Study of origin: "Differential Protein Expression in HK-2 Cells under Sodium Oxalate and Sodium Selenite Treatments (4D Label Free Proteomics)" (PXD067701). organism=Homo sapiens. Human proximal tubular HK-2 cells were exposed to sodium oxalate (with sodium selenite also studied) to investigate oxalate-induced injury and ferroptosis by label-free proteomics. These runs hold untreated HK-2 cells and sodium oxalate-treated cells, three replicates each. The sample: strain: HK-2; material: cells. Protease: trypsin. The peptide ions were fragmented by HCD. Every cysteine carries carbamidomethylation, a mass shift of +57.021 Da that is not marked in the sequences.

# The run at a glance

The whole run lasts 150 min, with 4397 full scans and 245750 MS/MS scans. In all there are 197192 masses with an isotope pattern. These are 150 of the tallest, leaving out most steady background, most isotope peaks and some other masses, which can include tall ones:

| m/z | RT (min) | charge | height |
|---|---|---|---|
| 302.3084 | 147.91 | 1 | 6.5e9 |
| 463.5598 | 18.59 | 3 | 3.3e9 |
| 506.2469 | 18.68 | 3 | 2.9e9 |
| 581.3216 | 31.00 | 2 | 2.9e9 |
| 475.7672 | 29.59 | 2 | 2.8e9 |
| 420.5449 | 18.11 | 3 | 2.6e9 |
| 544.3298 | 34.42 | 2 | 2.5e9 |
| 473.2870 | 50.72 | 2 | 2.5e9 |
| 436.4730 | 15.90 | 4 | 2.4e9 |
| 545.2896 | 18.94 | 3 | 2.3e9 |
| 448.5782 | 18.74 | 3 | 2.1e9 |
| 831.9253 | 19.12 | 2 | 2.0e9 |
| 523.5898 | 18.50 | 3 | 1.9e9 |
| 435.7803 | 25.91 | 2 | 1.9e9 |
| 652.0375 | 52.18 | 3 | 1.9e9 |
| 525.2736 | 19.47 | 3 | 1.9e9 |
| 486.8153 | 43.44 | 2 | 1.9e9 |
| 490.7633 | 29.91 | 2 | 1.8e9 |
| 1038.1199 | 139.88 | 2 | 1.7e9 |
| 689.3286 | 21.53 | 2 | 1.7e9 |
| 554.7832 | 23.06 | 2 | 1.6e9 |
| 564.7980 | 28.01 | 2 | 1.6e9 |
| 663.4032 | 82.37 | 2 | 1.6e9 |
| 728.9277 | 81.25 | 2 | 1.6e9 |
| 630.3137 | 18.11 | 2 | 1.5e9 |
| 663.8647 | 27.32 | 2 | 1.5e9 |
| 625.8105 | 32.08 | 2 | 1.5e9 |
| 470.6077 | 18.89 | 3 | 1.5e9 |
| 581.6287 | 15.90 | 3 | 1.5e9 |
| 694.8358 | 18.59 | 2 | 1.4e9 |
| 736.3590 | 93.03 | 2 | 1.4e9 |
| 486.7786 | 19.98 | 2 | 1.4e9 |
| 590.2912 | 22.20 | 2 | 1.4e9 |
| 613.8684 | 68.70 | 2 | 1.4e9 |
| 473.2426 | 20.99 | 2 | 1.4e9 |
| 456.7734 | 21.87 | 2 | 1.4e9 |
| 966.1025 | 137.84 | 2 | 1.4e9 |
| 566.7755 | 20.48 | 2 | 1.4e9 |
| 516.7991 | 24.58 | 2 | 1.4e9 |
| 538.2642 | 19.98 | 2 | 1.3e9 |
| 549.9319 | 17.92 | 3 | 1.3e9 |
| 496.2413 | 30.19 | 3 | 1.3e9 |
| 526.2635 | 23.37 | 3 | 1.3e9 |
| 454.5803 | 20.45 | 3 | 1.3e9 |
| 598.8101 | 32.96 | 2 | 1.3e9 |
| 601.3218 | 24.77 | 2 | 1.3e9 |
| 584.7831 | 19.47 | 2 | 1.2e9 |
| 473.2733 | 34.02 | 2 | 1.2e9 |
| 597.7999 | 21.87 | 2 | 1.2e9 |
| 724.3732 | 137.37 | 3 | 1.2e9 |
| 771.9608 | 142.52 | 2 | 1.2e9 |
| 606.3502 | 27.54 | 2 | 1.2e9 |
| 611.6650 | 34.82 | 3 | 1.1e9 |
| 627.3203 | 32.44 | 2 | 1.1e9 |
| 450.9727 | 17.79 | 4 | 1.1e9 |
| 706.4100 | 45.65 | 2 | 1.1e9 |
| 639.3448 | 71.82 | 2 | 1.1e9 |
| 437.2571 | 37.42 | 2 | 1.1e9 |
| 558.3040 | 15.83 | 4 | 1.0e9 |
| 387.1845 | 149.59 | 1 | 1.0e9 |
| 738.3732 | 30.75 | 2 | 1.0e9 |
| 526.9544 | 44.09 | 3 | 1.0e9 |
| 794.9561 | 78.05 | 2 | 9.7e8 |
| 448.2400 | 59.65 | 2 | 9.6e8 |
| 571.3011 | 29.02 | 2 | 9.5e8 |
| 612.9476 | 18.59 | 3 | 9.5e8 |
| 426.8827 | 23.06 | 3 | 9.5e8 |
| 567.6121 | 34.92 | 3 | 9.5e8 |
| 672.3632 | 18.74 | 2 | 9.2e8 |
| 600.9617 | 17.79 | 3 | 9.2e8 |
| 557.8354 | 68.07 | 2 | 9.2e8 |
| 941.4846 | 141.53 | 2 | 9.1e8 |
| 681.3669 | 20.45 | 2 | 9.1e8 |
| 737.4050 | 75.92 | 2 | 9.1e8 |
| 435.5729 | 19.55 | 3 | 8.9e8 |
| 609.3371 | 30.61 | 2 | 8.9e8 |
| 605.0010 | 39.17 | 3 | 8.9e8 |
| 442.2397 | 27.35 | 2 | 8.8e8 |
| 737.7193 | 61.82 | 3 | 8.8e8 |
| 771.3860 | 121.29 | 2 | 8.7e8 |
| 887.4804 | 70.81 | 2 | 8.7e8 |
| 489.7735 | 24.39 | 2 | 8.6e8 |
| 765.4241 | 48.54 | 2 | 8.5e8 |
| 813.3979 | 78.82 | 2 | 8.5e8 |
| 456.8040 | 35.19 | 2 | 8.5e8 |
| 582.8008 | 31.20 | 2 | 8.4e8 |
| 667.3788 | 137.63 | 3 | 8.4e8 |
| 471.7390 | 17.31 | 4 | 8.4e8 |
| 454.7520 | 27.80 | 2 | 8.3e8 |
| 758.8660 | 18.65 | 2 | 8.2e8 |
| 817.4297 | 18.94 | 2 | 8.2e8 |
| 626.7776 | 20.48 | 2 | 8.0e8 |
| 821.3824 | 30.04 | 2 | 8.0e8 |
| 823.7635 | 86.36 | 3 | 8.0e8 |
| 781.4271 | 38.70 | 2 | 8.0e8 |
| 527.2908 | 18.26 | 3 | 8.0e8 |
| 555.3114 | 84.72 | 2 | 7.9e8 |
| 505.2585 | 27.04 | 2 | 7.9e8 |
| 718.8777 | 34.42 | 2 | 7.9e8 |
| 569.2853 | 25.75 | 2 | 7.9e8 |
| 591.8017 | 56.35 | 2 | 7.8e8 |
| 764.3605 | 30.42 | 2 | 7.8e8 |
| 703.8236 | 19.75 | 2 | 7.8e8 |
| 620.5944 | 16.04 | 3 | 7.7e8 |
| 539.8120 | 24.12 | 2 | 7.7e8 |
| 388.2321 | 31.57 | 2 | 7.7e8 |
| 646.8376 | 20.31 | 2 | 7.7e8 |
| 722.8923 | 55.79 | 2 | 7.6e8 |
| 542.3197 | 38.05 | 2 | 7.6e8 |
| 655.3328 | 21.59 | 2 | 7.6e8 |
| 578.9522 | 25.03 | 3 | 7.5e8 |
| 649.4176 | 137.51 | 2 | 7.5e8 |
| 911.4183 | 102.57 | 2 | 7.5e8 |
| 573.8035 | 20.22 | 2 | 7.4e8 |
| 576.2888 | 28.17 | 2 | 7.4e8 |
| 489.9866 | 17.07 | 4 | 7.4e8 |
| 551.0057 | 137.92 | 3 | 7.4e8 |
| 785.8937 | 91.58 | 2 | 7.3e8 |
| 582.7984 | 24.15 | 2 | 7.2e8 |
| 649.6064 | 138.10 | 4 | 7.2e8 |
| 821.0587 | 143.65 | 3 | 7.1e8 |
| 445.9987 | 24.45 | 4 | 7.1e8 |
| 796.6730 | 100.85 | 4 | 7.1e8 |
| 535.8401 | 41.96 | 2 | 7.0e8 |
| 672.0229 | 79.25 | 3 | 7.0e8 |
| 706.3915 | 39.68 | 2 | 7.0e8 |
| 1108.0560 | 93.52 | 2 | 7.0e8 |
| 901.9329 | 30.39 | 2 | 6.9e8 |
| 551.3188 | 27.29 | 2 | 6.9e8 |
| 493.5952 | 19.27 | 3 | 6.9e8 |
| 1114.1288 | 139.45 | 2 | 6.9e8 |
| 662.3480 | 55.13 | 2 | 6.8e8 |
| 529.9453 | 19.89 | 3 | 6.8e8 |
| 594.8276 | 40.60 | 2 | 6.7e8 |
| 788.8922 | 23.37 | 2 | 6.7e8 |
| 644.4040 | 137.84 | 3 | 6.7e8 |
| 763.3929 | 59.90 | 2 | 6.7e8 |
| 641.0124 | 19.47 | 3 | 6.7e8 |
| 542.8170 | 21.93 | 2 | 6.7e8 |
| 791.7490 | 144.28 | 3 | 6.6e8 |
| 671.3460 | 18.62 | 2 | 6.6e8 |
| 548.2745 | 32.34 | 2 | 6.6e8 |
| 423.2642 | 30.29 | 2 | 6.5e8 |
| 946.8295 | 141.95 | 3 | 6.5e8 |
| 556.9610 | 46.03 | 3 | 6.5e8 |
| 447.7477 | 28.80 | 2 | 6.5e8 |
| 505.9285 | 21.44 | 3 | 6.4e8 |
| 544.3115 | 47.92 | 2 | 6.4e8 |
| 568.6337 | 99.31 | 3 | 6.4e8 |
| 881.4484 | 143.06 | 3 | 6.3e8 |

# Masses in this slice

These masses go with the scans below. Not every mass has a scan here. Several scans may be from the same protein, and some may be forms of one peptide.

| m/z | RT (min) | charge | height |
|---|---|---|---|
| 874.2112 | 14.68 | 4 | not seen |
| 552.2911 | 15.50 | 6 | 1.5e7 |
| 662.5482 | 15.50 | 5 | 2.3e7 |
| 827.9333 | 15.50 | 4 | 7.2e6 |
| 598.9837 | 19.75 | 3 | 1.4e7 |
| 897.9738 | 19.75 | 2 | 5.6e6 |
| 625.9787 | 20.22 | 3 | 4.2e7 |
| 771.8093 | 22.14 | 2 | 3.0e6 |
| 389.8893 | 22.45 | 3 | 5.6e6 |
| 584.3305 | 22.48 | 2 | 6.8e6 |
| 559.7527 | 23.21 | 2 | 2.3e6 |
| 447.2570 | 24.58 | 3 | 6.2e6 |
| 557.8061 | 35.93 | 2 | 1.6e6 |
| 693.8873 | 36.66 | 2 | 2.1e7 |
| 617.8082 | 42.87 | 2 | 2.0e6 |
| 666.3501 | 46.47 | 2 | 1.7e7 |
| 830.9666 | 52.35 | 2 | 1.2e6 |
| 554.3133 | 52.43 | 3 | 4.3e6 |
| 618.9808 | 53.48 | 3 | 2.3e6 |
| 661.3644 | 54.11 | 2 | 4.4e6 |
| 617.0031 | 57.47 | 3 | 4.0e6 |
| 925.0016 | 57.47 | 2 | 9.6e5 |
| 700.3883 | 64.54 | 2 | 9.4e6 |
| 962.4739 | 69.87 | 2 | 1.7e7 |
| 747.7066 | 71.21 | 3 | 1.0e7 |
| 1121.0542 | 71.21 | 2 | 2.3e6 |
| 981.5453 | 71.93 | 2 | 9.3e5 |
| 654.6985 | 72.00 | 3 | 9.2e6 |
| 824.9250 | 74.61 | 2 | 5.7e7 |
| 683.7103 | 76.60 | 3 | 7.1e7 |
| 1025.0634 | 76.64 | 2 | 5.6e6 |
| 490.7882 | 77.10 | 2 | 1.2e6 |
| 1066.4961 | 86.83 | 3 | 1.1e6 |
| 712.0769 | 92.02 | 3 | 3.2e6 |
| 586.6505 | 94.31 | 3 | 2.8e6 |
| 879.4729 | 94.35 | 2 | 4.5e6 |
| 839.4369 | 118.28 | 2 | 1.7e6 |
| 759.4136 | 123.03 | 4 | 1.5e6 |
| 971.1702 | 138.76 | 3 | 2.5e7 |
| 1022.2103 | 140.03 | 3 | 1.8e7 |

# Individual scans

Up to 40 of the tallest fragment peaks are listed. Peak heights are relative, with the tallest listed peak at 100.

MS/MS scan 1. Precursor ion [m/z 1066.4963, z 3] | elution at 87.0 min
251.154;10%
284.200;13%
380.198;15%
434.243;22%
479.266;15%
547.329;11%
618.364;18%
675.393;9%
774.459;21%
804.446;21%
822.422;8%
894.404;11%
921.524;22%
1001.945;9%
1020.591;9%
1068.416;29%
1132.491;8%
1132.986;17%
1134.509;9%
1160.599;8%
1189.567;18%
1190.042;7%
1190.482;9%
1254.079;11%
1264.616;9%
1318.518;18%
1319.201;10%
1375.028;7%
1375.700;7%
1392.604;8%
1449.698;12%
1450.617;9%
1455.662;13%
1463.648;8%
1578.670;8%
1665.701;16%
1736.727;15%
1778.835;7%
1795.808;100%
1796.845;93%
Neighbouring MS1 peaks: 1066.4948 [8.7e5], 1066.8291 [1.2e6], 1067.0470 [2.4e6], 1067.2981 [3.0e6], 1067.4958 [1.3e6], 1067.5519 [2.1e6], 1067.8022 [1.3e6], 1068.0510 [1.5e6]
Top candidate: AAFCLEELMMTNPHNHLYCQQYAEVK (low, 60%)
Labelled peaks: {"y(18) 2+": 1132.49, "y(18) 2+ M+1": 1132.99}

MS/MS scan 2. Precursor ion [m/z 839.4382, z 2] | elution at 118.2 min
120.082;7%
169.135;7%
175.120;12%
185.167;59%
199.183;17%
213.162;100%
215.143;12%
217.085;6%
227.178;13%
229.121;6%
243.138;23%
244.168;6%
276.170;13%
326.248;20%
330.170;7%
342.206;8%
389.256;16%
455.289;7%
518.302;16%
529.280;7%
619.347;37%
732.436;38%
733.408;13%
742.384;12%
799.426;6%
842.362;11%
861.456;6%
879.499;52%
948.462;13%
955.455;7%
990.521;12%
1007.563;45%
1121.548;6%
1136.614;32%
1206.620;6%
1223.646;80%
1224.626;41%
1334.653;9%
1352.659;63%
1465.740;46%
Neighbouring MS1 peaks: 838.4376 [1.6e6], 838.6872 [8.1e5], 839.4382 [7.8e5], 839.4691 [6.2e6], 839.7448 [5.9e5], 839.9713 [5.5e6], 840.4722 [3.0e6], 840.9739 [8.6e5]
Top candidate: LLDNTMEIFDIEPK (fairly high, 90%)
Labelled peaks: {"y(2)": 244.17, "y(8)": 990.52, "y(9)": 1121.55, "b(2)": 227.18, "b(3)": 342.21, "a(2)": 199.18, "imm(F)": 120.08}
Looks chimeric with: VLLESEQFLTELTR, charge 2, m/z 839.47; its peaks: y(1) 175.12, b(2) 213.16, y(2) 276.17, b(3) 326.25, y(3) 389.26, b(4) 455.29, y(4) 518.30, y(5) 619.35, y(6) 732.44, b(7) 799.43, y(7) 879.50, y(8) 1007.56

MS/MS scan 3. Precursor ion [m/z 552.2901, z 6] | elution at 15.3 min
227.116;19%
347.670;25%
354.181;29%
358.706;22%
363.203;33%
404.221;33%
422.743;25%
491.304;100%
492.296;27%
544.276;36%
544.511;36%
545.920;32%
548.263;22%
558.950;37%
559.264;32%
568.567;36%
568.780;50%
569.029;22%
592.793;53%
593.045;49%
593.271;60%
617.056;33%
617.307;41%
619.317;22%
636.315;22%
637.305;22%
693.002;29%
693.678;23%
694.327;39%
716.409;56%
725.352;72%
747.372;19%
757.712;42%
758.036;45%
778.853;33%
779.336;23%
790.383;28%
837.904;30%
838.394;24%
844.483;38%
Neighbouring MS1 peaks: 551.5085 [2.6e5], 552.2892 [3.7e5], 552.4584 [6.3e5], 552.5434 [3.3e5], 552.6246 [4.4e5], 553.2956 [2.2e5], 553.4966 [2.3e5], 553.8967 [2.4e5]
Top candidate: KPPPAPQQPPPPPAPHPQQHPQQHPQNQAH (fairly high, 90%)
Labelled peaks: {"y(2)": 227.12, "y(6)": 694.33, "y(6) 2+": 347.67, "y(10) 2+": 592.79, "y(12) 2+": 725.35, "y(14) 2+": 837.90, "y(18) 3+": 693.00, "y(20) 3+": 757.71, "b(5)": 491.30, "b(7)": 716.41, "b(7) 2+": 358.71, "b(8)": 844.48, "b(8) 2+": 422.74, "internal PQQ": 354.18, "internal PPPA": 363.20}

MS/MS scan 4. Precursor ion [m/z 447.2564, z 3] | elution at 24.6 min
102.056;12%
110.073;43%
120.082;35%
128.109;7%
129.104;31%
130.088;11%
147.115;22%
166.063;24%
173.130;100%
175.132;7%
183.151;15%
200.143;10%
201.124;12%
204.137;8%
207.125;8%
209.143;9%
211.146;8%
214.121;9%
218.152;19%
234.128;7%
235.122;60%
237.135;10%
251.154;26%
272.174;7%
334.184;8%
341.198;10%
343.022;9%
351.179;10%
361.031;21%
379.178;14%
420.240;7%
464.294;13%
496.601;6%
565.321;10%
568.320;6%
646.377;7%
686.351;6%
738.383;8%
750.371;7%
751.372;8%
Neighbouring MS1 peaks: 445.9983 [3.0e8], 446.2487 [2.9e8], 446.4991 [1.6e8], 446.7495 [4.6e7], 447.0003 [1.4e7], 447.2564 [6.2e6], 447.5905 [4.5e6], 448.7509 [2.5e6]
Top candidate: LHPLANETFVAK (fairly high, 90%)
Labelled peaks: {"y(1)": 147.12, "y(2)": 218.15, "y(4)": 464.29, "b(2)": 251.15, "b(6)": 646.38, "y(1)-H2O": 129.10, "y(1)-NH3": 130.09, "y(2)-H2O": 200.14, "y(2)-NH3": 201.12, "imm(E)": 102.06, "imm(H)": 110.07, "imm(F)": 120.08}

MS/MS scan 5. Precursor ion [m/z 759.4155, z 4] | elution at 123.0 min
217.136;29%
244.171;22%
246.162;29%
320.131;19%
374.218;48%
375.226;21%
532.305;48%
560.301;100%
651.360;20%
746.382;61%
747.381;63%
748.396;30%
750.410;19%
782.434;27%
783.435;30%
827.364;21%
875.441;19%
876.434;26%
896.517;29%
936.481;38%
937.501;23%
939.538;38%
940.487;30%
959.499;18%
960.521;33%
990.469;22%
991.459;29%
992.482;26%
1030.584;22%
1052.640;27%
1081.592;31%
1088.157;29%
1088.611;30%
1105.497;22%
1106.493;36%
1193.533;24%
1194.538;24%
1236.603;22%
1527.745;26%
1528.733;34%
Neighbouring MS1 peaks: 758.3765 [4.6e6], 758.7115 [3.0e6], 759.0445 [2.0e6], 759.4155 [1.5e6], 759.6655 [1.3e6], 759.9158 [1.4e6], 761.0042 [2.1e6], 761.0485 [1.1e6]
Top candidate: LMNETTAVALAYGIYKQDLPALEEKPR (low, 60%)
Labelled peaks: {"y(8)": 939.54, "y(16) 2+": 960.52, "y(21) 3+": 782.43, "a(2)": 217.14}

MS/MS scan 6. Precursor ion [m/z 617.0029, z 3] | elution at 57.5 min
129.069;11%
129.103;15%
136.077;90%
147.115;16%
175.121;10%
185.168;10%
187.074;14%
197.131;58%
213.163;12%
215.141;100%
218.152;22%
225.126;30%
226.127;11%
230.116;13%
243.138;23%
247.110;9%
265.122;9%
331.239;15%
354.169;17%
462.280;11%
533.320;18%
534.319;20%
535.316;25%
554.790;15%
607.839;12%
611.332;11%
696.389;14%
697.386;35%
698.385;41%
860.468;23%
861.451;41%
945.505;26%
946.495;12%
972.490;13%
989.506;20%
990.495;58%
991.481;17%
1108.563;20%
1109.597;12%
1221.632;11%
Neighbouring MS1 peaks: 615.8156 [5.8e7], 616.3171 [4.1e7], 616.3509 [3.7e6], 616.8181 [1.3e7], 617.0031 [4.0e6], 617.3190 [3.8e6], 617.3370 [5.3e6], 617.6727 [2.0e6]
Top candidate: GETQLVLYGDVEELKR (medium, 70%)
Labelled peaks: {"y(1)": 175.12, "y(8)": 945.51, "y(9)": 1108.56, "y(9) 2+": 554.79, "y(10)": 1221.63, "y(10) 2+": 611.33, "b(2)": 187.07, "imm(Y)": 136.08}

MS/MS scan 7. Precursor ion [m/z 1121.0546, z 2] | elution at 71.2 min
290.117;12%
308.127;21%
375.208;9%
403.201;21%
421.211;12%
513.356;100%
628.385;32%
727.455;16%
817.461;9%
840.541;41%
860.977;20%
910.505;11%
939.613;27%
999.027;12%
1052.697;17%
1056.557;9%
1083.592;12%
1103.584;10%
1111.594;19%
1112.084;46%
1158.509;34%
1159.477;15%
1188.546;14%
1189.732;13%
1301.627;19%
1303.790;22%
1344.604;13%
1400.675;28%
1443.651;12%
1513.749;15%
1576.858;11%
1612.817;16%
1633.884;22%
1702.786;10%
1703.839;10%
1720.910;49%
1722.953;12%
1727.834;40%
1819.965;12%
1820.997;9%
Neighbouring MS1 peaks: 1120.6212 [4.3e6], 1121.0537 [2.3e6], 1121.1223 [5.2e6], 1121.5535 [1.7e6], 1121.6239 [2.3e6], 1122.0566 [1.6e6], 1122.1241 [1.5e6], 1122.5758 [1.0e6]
Top candidate: KPVVDCVVSVPCFYTDAER (low, 60%)
Labelled peaks: {"y(3)": 375.21, "y(9)": 1158.51, "y(11)": 1344.60, "y(12)": 1443.65, "y(14)": 1702.79, "b(10)": 1083.59}
Looks chimeric with: GYSLVSGGTDNHLVLVDLRPK, charge 2, m/z 1120.62; its peaks: b(3) 308.13, b(4) 421.21, y(4) 513.36, y(5) 628.39, y(6) 727.46, y(7) 840.54, y(8) 939.61, y(9) 1052.70, b(12) 1188.55, b(13) 1301.63

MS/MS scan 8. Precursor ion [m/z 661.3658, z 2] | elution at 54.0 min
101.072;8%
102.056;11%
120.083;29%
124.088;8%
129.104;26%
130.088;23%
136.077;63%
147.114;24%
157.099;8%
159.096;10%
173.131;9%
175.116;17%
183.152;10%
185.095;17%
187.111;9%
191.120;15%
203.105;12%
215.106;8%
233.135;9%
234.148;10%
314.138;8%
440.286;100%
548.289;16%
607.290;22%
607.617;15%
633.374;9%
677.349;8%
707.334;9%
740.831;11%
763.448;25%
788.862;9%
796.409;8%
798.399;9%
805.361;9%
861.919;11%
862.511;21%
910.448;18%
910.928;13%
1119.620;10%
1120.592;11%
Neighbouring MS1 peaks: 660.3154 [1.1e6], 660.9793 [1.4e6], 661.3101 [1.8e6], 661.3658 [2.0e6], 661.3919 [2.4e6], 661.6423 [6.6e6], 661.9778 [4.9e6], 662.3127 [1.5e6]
Top candidate: TTEQVTAMLLSK (fairly high, 90%)
Labelled peaks: {"y(1)": 147.11, "y(2)": 234.15, "y(7)": 763.45, "y(8)": 862.51, "y(10)": 1119.62, "b(2)": 203.11, "y(1)-H2O": 129.10, "y(1)-NH3": 130.09, "b(2)-H2O": 185.10, "b(3)-H2O": 314.14, "imm(Q)": 101.07, "imm(E)": 102.06}

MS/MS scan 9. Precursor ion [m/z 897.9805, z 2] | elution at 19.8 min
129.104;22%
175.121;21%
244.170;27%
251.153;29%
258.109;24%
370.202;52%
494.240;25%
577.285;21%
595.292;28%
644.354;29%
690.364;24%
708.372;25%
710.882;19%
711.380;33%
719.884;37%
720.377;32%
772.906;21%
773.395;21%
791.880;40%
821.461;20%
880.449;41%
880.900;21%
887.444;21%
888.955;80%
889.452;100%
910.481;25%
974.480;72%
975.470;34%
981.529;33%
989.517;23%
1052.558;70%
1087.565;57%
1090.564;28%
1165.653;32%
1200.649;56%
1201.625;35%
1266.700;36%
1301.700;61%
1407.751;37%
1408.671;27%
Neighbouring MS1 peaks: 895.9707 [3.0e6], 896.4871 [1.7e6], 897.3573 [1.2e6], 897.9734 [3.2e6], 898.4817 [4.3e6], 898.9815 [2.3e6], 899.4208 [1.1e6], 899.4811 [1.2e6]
Top candidate: EQVHTLLSQDQAQAAR (fairly high, 90%)
Labelled peaks: {"y(1)": 175.12, "y(6)": 644.35, "y(8)": 887.44, "y(9)": 974.48, "y(10)": 1087.57, "y(11)": 1200.65, "y(12)": 1301.70, "y(13) 2+": 719.88, "b(2)": 258.11, "b(4)": 494.24, "b(5)": 595.29, "b(6)": 708.37, "b(7)": 821.46, "y(13)-H2O 2+": 710.88, "b(5)-H2O": 577.29, "b(6)-H2O": 690.36, "p-H2O 2+": 888.96, "p-NH3 2+": 889.45}

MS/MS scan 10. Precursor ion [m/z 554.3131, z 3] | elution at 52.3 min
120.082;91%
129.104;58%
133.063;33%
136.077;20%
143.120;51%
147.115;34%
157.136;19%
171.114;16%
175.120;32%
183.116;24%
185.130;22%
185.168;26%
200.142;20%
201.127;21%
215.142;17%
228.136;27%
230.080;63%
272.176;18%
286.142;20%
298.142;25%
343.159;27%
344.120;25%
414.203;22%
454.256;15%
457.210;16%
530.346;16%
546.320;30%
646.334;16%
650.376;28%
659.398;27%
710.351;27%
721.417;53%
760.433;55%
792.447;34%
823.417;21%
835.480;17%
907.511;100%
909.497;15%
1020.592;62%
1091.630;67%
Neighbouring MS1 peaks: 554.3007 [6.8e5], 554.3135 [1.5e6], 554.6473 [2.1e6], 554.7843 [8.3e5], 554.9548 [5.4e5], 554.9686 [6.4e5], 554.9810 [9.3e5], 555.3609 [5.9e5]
Top candidate: INDNIAIFTEVQKR (high, 99%)
Labelled peaks: {"y(1)": 175.12, "y(4)": 530.35, "y(5)": 659.40, "y(6)": 760.43, "y(7)": 907.51, "y(7) 2+": 454.26, "y(8)": 1020.59, "y(9)": 1091.63, "y(9) 2+": 546.32, "b(2)": 228.14, "b(3)": 343.16, "b(4)": 457.21, "a(2)": 200.14, "internal IA-CO": 157.14, "internal IA": 185.13, "internal ND": 230.08, "internal NDN": 344.12, "internal DNIA": 414.20, "imm(F)": 120.08}

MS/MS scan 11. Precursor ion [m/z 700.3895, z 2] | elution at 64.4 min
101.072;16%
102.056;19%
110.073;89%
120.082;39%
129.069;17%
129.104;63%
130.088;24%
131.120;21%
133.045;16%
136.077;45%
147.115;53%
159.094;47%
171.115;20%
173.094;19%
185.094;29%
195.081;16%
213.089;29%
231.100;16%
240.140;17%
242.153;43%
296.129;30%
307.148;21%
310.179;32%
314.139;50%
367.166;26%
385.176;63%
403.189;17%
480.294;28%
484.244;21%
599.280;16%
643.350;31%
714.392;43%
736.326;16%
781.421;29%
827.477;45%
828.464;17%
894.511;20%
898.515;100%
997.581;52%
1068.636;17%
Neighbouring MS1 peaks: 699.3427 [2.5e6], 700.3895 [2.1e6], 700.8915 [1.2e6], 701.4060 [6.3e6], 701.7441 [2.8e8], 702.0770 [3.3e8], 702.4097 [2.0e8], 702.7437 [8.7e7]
Top candidate: ETTAVALAYGIYK (high, 99%)
Labelled peaks: {"y(1)": 147.12, "y(2)": 310.18, "y(4)": 480.29, "y(5)": 643.35, "y(6)": 714.39, "y(7)": 827.48, "y(8)": 898.52, "y(9)": 997.58, "y(10)": 1068.64, "b(2)": 231.10, "b(4)": 403.19, "y(1)-H2O": 129.10, "y(1)-NH3": 130.09, "b(2)-H2O": 213.09, "b(3)-H2O": 314.14, "b(4)-H2O": 385.18, "b(5)-H2O": 484.24, "a(1)": 102.06, "internal AV": 171.12, "internal TA": 173.09, "internal AVA": 242.15, "imm(Y)": 136.08}

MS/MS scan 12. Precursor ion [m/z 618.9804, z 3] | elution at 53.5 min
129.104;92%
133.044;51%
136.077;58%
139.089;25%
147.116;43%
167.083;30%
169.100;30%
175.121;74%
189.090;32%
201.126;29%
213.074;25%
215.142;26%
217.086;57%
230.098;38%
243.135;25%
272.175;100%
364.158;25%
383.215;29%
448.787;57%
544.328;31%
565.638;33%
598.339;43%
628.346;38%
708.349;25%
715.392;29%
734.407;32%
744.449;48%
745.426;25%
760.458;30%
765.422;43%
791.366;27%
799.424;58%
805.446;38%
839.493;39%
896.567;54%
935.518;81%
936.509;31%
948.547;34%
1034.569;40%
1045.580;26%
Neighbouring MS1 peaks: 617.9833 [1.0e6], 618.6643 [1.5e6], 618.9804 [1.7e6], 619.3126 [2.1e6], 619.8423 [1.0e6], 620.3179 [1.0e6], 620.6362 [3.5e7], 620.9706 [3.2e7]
Top candidate: CPPAYTMVGLHNLEPR (fairly high, 90%)
Labelled peaks: {"y(1)": 175.12, "y(2)": 272.18, "y(5)": 628.35, "y(6) 2+": 383.22, "y(8)": 935.52, "y(14) 2+": 799.42, "y(15) 3+": 565.64, "a(1)": 133.04, "a(2)": 230.10, "imm(Y)": 136.08}

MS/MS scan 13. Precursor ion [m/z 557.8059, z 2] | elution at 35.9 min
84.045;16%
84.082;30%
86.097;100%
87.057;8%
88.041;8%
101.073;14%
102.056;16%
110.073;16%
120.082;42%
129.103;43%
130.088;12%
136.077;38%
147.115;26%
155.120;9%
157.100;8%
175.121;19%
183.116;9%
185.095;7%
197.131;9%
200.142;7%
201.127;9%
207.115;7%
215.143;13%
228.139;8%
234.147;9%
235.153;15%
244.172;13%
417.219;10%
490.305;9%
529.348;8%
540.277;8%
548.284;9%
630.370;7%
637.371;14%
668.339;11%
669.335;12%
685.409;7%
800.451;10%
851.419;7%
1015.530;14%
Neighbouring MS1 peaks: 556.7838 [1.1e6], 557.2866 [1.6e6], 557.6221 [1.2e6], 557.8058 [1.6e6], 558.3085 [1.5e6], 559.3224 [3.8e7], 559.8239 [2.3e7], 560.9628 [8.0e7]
Top candidate: VGGTYFLTTR (fairly high, 85%)
Labelled peaks: {"y(1)": 175.12, "y(4)": 490.31, "y(5)": 637.37, "y(6)": 800.45, "y(9)": 1015.53, "b(2)": 157.10, "a(2)": 129.10, "internal LT-H2O": 197.13, "internal LT": 215.14, "imm(L/I)": 86.10, "imm(F)": 120.08, "imm(Y)": 136.08}

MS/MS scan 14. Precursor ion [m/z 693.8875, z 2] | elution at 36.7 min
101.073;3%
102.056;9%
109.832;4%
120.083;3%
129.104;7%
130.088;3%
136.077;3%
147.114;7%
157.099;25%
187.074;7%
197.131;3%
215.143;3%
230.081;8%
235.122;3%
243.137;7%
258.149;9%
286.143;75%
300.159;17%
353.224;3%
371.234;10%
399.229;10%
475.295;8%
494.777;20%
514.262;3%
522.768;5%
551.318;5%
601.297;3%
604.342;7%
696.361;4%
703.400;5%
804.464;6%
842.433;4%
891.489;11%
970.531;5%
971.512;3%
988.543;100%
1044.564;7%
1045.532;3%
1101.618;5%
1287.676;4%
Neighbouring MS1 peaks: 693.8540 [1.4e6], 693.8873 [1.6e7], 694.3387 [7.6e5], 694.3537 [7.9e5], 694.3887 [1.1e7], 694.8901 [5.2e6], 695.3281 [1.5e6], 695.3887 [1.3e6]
Top candidate: VGELPSTVESLQK (high, 99%)
Labelled peaks: {"y(1)": 147.11, "y(4)": 475.30, "y(5)": 604.34, "y(6)": 703.40, "y(7)": 804.46, "y(8)": 891.49, "y(9)": 988.54, "y(9) 2+": 494.78, "y(10)": 1101.62, "y(10) 2+": 551.32, "b(2)": 157.10, "b(3)": 286.14, "b(4)": 399.23, "y(1)-NH3": 130.09, "y(3)-NH3": 371.23, "y(9)-H2O": 970.53, "y(9)-NH3": 971.51, "a(2)": 129.10, "a(3)": 258.15, "internal GE": 187.07, "internal EL-CO": 215.14, "internal EL": 243.14, "internal GEL": 300.16, "imm(Q)": 101.07, "imm(E)": 102.06}

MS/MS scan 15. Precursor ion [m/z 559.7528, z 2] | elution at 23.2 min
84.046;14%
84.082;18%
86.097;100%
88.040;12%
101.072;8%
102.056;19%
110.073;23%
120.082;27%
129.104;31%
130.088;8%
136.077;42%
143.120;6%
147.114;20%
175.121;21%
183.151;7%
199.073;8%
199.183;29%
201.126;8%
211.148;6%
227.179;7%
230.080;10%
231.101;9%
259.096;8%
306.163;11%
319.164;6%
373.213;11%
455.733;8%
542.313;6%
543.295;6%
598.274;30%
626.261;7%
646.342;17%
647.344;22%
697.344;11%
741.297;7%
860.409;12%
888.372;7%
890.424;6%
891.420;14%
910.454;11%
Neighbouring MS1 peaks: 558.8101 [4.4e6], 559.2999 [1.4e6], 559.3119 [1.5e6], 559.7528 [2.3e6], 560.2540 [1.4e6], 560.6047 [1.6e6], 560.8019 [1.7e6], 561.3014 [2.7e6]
Top candidate: EEYVYEMR (high, 99%)
Labelled peaks: {"y(1)": 175.12, "y(2)": 306.16, "y(4)": 598.27, "y(5)": 697.34, "y(6)": 860.41, "b(2)": 259.10, "a(1)": 102.06, "a(2)": 231.10, "imm(E-H2O)": 84.05, "imm(Y)": 136.08}

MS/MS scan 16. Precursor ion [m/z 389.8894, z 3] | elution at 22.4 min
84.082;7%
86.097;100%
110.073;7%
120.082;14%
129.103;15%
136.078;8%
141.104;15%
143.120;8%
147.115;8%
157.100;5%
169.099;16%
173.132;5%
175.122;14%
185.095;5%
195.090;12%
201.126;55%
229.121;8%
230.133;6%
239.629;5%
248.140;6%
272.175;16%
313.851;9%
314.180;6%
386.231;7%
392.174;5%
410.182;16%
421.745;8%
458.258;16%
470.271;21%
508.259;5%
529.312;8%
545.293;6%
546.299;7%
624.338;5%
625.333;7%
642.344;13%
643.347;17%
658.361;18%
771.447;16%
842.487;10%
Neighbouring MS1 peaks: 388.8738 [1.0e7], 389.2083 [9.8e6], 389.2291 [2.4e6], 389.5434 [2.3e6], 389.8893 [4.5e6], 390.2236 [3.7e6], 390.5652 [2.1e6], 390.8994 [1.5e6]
Top candidate: DLPALEEKPR (high, 99%)
Labelled peaks: {"y(1)": 175.12, "y(2)": 272.18, "y(4)": 529.31, "y(5)": 658.36, "y(6)": 771.45, "y(6) 2+": 386.23, "y(7)": 842.49, "y(7) 2+": 421.75, "y(8) 2+": 470.27, "y(8) 3+": 313.85, "b(2)": 229.12, "a(2)": 201.13, "internal PA-CO": 141.10, "internal PA": 169.10, "imm(K-NH3)": 84.08, "imm(L/I)": 86.10}

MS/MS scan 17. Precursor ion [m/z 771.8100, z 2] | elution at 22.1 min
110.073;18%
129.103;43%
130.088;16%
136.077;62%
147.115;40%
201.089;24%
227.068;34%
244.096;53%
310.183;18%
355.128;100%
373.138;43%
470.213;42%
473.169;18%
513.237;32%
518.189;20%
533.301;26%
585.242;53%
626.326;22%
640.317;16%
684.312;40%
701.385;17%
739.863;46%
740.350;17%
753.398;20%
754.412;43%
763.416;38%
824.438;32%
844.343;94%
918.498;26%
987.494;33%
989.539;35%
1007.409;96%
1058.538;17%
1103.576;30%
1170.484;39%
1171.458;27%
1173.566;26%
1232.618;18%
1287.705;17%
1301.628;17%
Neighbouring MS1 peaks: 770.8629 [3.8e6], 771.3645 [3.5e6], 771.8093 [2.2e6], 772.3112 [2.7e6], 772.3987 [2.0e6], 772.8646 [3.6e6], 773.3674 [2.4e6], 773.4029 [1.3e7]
Top candidate: EDQYYCVDCYK (high, 99%)
Labelled peaks: {"y(1)": 147.12, "y(2)": 310.18, "y(3)": 470.21, "y(4)": 585.24, "y(5)": 684.31, "y(6)": 844.34, "y(7)": 1007.41, "y(8)": 1170.48, "b(3)": 373.14, "y(1)-H2O": 129.10, "y(1)-NH3": 130.09, "b(2)-H2O": 227.07, "b(3)-H2O": 355.13, "b(4)-H2O": 518.19, "internal DQ": 244.10, "imm(Y)": 136.08}

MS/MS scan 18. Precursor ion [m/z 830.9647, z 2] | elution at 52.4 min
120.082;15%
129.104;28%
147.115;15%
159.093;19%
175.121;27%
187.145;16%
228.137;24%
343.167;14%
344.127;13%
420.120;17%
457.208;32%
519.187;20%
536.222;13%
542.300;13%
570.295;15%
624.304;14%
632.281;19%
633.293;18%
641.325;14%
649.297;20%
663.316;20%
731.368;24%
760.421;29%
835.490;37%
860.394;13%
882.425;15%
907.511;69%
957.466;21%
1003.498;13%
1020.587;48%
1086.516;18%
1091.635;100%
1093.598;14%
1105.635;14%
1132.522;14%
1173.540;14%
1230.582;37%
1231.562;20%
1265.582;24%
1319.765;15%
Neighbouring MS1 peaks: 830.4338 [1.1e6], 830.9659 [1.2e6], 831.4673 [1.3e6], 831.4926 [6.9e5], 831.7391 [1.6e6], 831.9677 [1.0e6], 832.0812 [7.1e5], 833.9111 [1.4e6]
The same neutral mass as scan 10, at another charge and at about the same time. Recurring here: that scan's b(2), b(3), b(4), y(1), y(7), y(8) and y(9).
Top candidate: INDNIAIFTEVQKR (high, 99%)
Labelled peaks: {"y(1)": 175.12, "y(7)": 907.51, "y(8)": 1020.59, "y(9)": 1091.64, "b(2)": 228.14, "b(3)": 343.17, "b(4)": 457.21, "b(5)": 570.30, "b(6)": 641.33, "b(6)-NH3": 624.30, "a(5)": 542.30, "imm(F)": 120.08}

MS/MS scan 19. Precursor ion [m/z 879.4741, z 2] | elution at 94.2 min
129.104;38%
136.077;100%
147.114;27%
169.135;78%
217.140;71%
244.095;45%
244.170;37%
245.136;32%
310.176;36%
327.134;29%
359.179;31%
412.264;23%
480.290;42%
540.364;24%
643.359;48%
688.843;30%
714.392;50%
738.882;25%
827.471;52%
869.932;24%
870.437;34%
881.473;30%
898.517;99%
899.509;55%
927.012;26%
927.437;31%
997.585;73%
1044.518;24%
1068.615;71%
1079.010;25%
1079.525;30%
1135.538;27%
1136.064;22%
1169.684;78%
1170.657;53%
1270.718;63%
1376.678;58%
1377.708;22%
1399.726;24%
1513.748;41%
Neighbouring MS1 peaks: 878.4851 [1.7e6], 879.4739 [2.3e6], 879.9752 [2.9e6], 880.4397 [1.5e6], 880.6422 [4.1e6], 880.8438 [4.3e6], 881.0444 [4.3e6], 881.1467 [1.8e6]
Compared with scan 11, the neutral mass is about 358.17 Da heavier. The peaks in common include that scan's y(2), y(4), y(5), y(6), y(7), y(8), y(9) and y(10).
Top candidate: LMNETTAVALAYGIYK (high, 99%)
Labelled peaks: {"y(1)": 147.11, "y(2)": 310.18, "y(4)": 480.29, "y(5)": 643.36, "y(6)": 714.39, "y(7)": 827.47, "y(8)": 898.52, "y(9)": 997.59, "y(10)": 1068.62, "y(11)": 1169.68, "y(12)": 1270.72, "b(2)": 245.14, "b(3)": 359.18, "y(1)-H2O": 129.10, "y(8)-NH3": 881.47, "a(2)": 217.14, "internal NE": 244.10, "imm(Y)": 136.08}

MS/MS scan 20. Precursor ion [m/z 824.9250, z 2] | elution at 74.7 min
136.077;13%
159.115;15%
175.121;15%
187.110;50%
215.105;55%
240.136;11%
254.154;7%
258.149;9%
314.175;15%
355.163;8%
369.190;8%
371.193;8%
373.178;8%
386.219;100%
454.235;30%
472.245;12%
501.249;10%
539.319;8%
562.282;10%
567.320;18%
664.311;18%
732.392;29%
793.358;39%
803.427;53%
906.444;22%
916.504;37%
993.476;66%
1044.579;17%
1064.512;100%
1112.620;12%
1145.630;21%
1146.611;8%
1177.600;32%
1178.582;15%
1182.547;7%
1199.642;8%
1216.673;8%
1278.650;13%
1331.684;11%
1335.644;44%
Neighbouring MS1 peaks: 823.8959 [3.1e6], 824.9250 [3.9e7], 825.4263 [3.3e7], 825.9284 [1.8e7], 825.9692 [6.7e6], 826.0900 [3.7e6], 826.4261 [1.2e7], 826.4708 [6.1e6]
Top candidate: SVMDATQIAGLNCLR (high, 99%)
Labelled peaks: {"y(1)": 175.12, "y(4)": 562.28, "y(6)": 732.39, "y(7)": 803.43, "y(8)": 916.50, "y(9)": 1044.58, "y(10)": 1145.63, "y(11)": 1216.67, "y(12)": 1331.68, "b(2)": 187.11, "y(11)-NH3": 1199.64, "a(2)": 159.12}

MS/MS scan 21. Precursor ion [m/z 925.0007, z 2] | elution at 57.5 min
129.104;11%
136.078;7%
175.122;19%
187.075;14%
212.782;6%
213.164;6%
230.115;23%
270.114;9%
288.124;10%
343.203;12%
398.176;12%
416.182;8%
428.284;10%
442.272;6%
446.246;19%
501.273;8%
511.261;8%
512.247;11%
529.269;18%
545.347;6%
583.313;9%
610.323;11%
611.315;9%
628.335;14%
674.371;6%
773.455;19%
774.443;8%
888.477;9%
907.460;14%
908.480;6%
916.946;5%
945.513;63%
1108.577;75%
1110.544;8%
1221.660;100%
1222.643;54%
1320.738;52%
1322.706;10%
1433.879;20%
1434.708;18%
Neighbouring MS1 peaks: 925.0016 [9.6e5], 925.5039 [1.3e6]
Top candidate: GETQLVLYGDVEELKR (high, 99%)
Labelled peaks: {"y(1)": 175.12, "y(4)": 545.35, "y(6)": 773.46, "y(7)": 888.48, "y(8)": 945.51, "y(9)": 1108.58, "y(10)": 1221.66, "y(11)": 1320.74, "b(2)": 187.08, "b(3)": 288.12, "b(4)": 416.18, "b(5)": 529.27, "b(6)": 628.34, "b(3)-H2O": 270.11, "b(4)-H2O": 398.18, "b(5)-H2O": 511.26, "b(5)-NH3": 512.25, "b(6)-H2O": 610.32, "b(6)-NH3": 611.32, "a(5)": 501.27, "internal LV": 213.16, "internal TQ": 230.12, "internal TQL": 343.20, "internal TQLV": 442.27, "imm(Y)": 136.08}

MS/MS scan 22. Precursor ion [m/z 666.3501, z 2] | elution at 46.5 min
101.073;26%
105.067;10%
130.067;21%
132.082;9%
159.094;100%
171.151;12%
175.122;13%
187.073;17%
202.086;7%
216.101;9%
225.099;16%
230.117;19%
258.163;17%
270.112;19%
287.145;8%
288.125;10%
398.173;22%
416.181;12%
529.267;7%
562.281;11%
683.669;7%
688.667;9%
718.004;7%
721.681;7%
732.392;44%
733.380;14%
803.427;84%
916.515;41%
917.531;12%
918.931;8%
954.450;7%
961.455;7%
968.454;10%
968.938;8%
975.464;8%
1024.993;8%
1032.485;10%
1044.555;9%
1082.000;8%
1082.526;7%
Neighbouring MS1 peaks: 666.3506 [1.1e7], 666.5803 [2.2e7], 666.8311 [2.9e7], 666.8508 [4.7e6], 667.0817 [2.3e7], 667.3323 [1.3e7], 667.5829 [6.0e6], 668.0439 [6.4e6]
Relative to scan 20, this peptide measures about 317.15 Da lighter. Recurring here: that scan's y(1), y(4), y(6), y(7) and y(8).
Top candidate: DATQIAGLNCLR (high, 99%)
Labelled peaks: {"y(1)": 175.12, "y(4)": 562.28, "y(6)": 732.39, "y(7)": 803.43, "y(8)": 916.52, "y(9)": 1044.56, "b(2)": 187.07, "b(3)": 288.13, "b(4)": 416.18, "b(5)": 529.27, "b(3)-H2O": 270.11, "b(4)-H2O": 398.17, "internal TQ": 230.12, "imm(Q)": 101.07}

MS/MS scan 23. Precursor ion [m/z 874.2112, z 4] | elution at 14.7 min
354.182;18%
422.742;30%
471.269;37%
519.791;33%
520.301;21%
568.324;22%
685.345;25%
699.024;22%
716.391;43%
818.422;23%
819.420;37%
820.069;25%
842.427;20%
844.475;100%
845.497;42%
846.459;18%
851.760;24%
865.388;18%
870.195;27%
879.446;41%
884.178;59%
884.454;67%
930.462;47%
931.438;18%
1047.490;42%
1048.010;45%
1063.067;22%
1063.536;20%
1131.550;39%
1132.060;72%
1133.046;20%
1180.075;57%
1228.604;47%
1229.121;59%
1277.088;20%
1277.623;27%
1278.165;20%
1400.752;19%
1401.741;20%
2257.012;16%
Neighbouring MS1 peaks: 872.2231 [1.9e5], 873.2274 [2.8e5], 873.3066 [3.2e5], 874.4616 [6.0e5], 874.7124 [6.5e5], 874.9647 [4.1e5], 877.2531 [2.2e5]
Compared with scan 3, this peptide measures about 185.12 Da heavier. Shared peaks include scan 3's b(8) and b(8) 2+. Moved by the same mass, divided by the ion's charge: scan 3's y(6) to 879.45 (y(8) here), y(10) 2+ to 685.35 (y(12) 2+ here), y(14) 2+ to 930.46 (y(16) 2+ here), y(20) 3+ to 819.42 (y(22) 3+ here).
Top candidate: KPPPAPQQPPPPPAPHPQQHPQQHPQNQAHGK (fairly high, 90%)
Labelled peaks: {"y(8)": 879.45, "y(12) 2+": 685.35, "y(16) 2+": 930.46, "y(18) 2+": 1047.49, "y(20) 2+": 1131.55, "y(21) 2+": 1180.08, "y(22) 2+": 1228.60, "y(22) 3+": 819.42, "y(23) 3+": 851.76, "b(8)": 844.48, "b(8) 2+": 422.74, "b(9) 2+": 471.27, "b(10) 2+": 519.79, "b(11) 2+": 568.32, "b(14)": 1400.75, "b(20) 2+": 1063.07, "y(20) 2+ M+1": 1132.06}

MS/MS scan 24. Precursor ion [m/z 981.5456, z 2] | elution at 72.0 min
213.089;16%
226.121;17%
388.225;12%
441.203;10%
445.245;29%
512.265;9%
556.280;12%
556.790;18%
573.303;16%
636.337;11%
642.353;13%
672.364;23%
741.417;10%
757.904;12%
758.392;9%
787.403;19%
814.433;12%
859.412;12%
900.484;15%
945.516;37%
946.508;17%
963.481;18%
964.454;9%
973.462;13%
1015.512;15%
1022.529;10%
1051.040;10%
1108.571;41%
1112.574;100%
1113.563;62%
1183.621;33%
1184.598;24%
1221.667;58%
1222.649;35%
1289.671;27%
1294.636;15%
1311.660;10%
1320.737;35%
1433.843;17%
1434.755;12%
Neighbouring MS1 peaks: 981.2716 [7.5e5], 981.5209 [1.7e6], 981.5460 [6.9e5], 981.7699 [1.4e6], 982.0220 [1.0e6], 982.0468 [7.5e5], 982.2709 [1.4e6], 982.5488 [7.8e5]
Relative to scan 21, the neutral mass is about 113.09 Da heavier. Recurring here: that scan's y(8), y(9), y(10) and y(11). Moved by the same mass: that scan's b(5) to 642.35 (b(6) here), b(6) to 741.42 (b(7) here).
Top candidate: LGETQLVLYGDVEELKR (fairly high, 85%)
Labelled peaks: {"y(8)": 945.52, "y(9)": 1108.57, "y(10)": 1221.67, "y(11)": 1320.74, "y(12)": 1433.84, "b(6)": 642.35, "b(7)": 741.42}

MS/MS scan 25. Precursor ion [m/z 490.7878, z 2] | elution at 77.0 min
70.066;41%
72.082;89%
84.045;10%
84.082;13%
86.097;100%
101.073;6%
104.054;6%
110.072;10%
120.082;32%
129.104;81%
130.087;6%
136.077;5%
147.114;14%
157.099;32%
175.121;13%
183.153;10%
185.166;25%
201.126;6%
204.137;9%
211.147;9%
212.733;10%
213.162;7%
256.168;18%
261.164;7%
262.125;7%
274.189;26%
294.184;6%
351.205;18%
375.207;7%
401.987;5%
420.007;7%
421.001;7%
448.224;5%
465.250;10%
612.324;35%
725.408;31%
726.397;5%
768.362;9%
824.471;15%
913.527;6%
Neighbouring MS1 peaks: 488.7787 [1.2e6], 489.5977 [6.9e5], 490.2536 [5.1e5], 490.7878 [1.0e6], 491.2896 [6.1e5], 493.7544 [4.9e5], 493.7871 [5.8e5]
Top candidate: GVVLFNFGK (high, 99%)
Labelled peaks: {"y(1)": 147.11, "y(2)": 204.14, "y(3)": 351.21, "y(4)": 465.25, "y(5)": 612.32, "y(6)": 725.41, "y(7)": 824.47, "b(2)": 157.10, "b(3)": 256.17, "y(1)-NH3": 130.09, "y(4)-NH3": 448.22, "a(2)": 129.10, "internal VL-CO": 185.17, "internal VL": 213.16, "internal LF": 261.16, "internal LFN": 375.21, "imm(V)": 72.08, "imm(K-NH3)": 84.08, "imm(L/I)": 86.10, "imm(F)": 120.08}

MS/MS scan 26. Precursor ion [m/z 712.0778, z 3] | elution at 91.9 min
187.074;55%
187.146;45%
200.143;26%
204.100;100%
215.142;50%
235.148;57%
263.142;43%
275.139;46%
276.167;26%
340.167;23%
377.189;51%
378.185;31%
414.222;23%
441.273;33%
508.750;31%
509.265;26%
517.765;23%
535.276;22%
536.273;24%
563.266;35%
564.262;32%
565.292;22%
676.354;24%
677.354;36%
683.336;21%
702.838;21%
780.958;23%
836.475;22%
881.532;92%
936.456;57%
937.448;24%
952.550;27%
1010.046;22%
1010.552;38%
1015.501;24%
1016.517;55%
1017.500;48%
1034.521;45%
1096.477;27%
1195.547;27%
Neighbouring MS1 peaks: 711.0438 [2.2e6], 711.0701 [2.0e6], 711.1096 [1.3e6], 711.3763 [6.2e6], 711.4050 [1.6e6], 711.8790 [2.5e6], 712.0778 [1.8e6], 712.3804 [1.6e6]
Top candidate: LGAQTPVGVSTLEPGQTLLPR (low, 60%)
Labelled peaks: {"y(8)": 881.53, "y(9)": 1010.55}

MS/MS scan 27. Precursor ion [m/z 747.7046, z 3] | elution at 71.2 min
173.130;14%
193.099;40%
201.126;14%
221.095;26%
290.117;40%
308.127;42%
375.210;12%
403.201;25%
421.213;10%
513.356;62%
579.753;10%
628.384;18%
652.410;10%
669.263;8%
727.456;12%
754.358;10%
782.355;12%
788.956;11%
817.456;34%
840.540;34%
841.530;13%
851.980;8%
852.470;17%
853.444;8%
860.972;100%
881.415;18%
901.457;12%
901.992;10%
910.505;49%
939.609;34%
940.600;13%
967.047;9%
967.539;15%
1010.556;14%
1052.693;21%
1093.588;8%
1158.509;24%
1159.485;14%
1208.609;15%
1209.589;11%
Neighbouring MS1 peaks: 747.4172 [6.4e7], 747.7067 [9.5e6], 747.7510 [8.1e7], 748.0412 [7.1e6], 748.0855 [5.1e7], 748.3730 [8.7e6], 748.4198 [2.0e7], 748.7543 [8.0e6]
Top candidate: KPVVDCVVSVPCFYTDAER (low, 60%)
Labelled peaks: {"y(9)": 1158.51, "y(9) 2+": 579.75}

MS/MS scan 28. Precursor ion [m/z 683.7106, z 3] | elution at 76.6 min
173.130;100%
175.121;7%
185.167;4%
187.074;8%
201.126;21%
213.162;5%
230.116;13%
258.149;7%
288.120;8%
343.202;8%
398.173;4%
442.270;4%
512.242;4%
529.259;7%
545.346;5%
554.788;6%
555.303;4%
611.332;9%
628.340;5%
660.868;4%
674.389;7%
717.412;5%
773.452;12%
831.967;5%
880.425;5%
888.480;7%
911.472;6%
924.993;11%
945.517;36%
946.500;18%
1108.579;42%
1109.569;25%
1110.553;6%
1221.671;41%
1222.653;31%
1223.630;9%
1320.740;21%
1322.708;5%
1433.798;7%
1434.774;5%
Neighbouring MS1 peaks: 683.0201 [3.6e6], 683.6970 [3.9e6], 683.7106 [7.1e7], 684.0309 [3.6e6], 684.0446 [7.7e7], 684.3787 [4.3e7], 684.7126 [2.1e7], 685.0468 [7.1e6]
Relative to scan 24, the neutral mass is about 87.03 Da heavier. The peaks in common include scan 24's y(8), y(9), y(10) and y(11).
Top candidate: SLGETQLVLYGDVEELKR (high, 99%)
Labelled peaks: {"y(1)": 175.12, "y(4)": 545.35, "y(5)": 674.39, "y(6)": 773.45, "y(7)": 888.48, "y(8)": 945.52, "y(9)": 1108.58, "y(9) 2+": 554.79, "y(10)": 1221.67, "y(10) 2+": 611.33, "y(11)": 1320.74, "y(11) 2+": 660.87, "y(12)": 1433.80, "y(12) 2+": 717.41, "y(14) 2+": 831.97, "y(16) 2+": 924.99, "b(2)": 201.13, "b(3)": 258.15, "a(2)": 173.13, "internal LV-CO": 185.17, "internal GE": 187.07, "internal LV": 213.16, "internal TQ": 230.12, "internal GET": 288.12, "internal TQL": 343.20, "internal TQLV": 442.27}

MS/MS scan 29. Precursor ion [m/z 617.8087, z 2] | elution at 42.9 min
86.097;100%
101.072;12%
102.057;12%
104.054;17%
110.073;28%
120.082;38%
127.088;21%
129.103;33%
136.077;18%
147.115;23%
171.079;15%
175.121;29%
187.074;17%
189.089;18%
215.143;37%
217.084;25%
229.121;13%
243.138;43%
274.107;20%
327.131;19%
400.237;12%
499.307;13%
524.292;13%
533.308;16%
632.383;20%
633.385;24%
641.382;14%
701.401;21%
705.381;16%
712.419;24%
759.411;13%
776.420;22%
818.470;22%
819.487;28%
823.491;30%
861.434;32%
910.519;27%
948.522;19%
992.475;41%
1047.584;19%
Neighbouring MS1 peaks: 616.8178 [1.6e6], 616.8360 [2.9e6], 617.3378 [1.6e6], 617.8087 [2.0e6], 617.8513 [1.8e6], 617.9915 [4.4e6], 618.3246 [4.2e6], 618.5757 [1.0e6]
Top candidate: LEMCNDLLAR (medium, 80%)
Labelled peaks: {"y(1)": 175.12, "y(6)": 701.40, "y(7)": 861.43, "y(8)": 992.48, "b(2)": 243.14, "a(2)": 215.14, "imm(L/I)": 86.10, "imm(E)": 102.06, "imm(M)": 104.05}

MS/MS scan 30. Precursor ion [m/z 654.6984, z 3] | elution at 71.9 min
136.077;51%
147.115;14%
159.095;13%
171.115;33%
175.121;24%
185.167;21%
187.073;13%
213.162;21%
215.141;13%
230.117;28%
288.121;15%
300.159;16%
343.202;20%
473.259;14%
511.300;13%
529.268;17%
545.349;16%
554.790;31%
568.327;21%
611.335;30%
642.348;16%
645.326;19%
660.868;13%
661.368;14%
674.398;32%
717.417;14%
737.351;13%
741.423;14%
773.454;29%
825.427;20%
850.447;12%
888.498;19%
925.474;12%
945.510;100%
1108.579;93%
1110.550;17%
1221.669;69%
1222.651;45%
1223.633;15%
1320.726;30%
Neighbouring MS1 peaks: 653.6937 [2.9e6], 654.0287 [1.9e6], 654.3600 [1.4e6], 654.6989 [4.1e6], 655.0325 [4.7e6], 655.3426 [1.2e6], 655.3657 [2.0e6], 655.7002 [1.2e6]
Same neutral mass as scan 24, in a different charge state and at about the same time. Recurring here: scan 24's b(6), b(7), y(8), y(9), y(10) and y(11).
Top candidate: LGETQLVLYGDVEELKR (high, 99%)
Labelled peaks: {"y(1)": 175.12, "y(4)": 545.35, "y(5)": 674.40, "y(6)": 773.45, "y(7)": 888.50, "y(8)": 945.51, "y(8) 2+": 473.26, "y(9)": 1108.58, "y(9) 2+": 554.79, "y(10)": 1221.67, "y(10) 2+": 611.34, "y(11)": 1320.73, "y(11) 2+": 660.87, "y(12) 2+": 717.42, "b(2)": 171.12, "b(3)": 300.16, "b(5)": 529.27, "b(6)": 642.35, "b(7)": 741.42, "internal LV-CO": 185.17, "internal GE": 187.07, "internal LV": 213.16, "internal TQ": 230.12, "internal GET": 288.12, "internal TQL": 343.20, "imm(Y)": 136.08, "y(11) 2+ M+1": 661.37}

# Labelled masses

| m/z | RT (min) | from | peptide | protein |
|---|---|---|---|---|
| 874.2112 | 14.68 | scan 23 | KPPPAPQQPPPPPAPHPQQHPQQHPQNQAHGK | CKAP4 |
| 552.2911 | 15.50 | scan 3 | KPPPAPQQPPPPPAPHPQQHPQQHPQNQAH | CKAP4 |
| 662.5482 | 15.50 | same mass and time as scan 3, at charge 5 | KPPPAPQQPPPPPAPHPQQHPQQHPQNQAH | CKAP4 |
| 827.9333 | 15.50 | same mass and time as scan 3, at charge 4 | KPPPAPQQPPPPPAPHPQQHPQQHPQNQAH | CKAP4 |
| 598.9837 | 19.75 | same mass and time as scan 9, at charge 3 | EQVHTLLSQDQAQAAR | CKAP4 |
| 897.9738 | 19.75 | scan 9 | EQVHTLLSQDQAQAAR | CKAP4 |
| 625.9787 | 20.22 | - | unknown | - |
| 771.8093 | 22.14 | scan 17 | EDQYYCVDCYK | FHL1 (or a close relative) |
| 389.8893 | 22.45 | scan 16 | DLPALEEKPR | HSPA4 |
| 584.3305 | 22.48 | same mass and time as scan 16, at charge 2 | DLPALEEKPR | HSPA4 |
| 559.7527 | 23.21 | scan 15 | EEYVYEMR | HSPA4 |
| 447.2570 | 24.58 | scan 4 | LHPLANETFVAK | FHL1 (or a close relative) |
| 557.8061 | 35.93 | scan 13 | VGGTYFLTTR | KCTD5 |
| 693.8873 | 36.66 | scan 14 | VGELPSTVESLQK | CKAP4 |
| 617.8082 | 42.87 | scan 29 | LEMCNDLLAR (uncertain) | HSPA4, if the peptide is right |
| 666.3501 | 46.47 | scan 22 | DATQIAGLNCLR | HSPA4 |
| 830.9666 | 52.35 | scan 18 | INDNIAIFTEVQKR | CKAP4 |
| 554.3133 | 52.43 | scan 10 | INDNIAIFTEVQKR | CKAP4 |
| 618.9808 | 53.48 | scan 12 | CPPAYTMVGLHNLEPR | PRAG1 |
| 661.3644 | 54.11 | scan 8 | TTEQVTAMLLSK | HSPA4 |
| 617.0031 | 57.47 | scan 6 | GETQLVLYGDVEELKR (uncertain) | CKAP4, if the peptide is right |
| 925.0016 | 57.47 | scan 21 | GETQLVLYGDVEELKR | CKAP4 |
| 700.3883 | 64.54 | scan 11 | ETTAVALAYGIYK | HSPA4 (or a close relative) |
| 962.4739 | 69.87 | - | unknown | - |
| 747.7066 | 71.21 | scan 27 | KPVVDCVVSVPCFYTDAER (uncertain) | HSPA4, if the peptide is right |
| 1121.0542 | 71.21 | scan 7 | KPVVDCVVSVPCFYTDAER (uncertain) | HSPA4, if the peptide is right |
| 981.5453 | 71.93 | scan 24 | LGETQLVLYGDVEELKR | CKAP4 |
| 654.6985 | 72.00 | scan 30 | LGETQLVLYGDVEELKR | CKAP4 |
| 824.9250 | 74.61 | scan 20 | SVMDATQIAGLNCLR | HSPA4 |
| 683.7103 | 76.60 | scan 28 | SLGETQLVLYGDVEELKR | CKAP4 |
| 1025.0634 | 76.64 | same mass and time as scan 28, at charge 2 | SLGETQLVLYGDVEELKR | CKAP4 |
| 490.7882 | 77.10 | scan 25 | GVVLFNFGK | DUT |
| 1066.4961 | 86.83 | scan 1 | AAFCLEELMMTNPHNHLYCQQYAEVK (uncertain) | EMC2, if the peptide is right |
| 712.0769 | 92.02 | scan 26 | LGAQTPVGVSTLEPGQTLLPR (uncertain) | FARP2, if the peptide is right |
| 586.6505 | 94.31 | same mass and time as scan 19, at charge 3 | LMNETTAVALAYGIYK | HSPA4 (or a close relative) |
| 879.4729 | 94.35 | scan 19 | LMNETTAVALAYGIYK | HSPA4 (or a close relative) |
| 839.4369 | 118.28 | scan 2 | LLDNTMEIFDIEPK | FARP2 |
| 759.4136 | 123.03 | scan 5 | LMNETTAVALAYGIYKQDLPALEEKPR (uncertain) | HSPA4, if the peptide is right |
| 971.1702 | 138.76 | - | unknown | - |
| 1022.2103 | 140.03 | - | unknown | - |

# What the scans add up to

- Scans 3, 9, 10, 14, 18, 21, 23, 24, 28 and 30: 8 peptides of Cytoskeleton-associated protein 4 (CKAP4, Q07065). These scans cover residues 35-66, 248-261, 474-491, 493-505 and 508-523 of its 602 residues. Scan 6 may belong here too.
- Scans 4 and 17: 2 peptides of Isoform 1 of Four and a half LIM domains protein 1 (FHL1, Q13642-1). These scans cover residues 72-83 and 204-214 of its 280 residues. Each could also come from a close relative.
- Scans 8, 11, 15, 16, 19, 20 and 22: 7 peptides of Heat shock 70 kDa protein 4 (HSPA4, P34932). These scans cover residues 113-124, 155-185, 187-196 and 622-629 of its 840 residues. 2 of the peptides could also come from a close relative. Scans 5, 7, 27 and 29 may belong here too.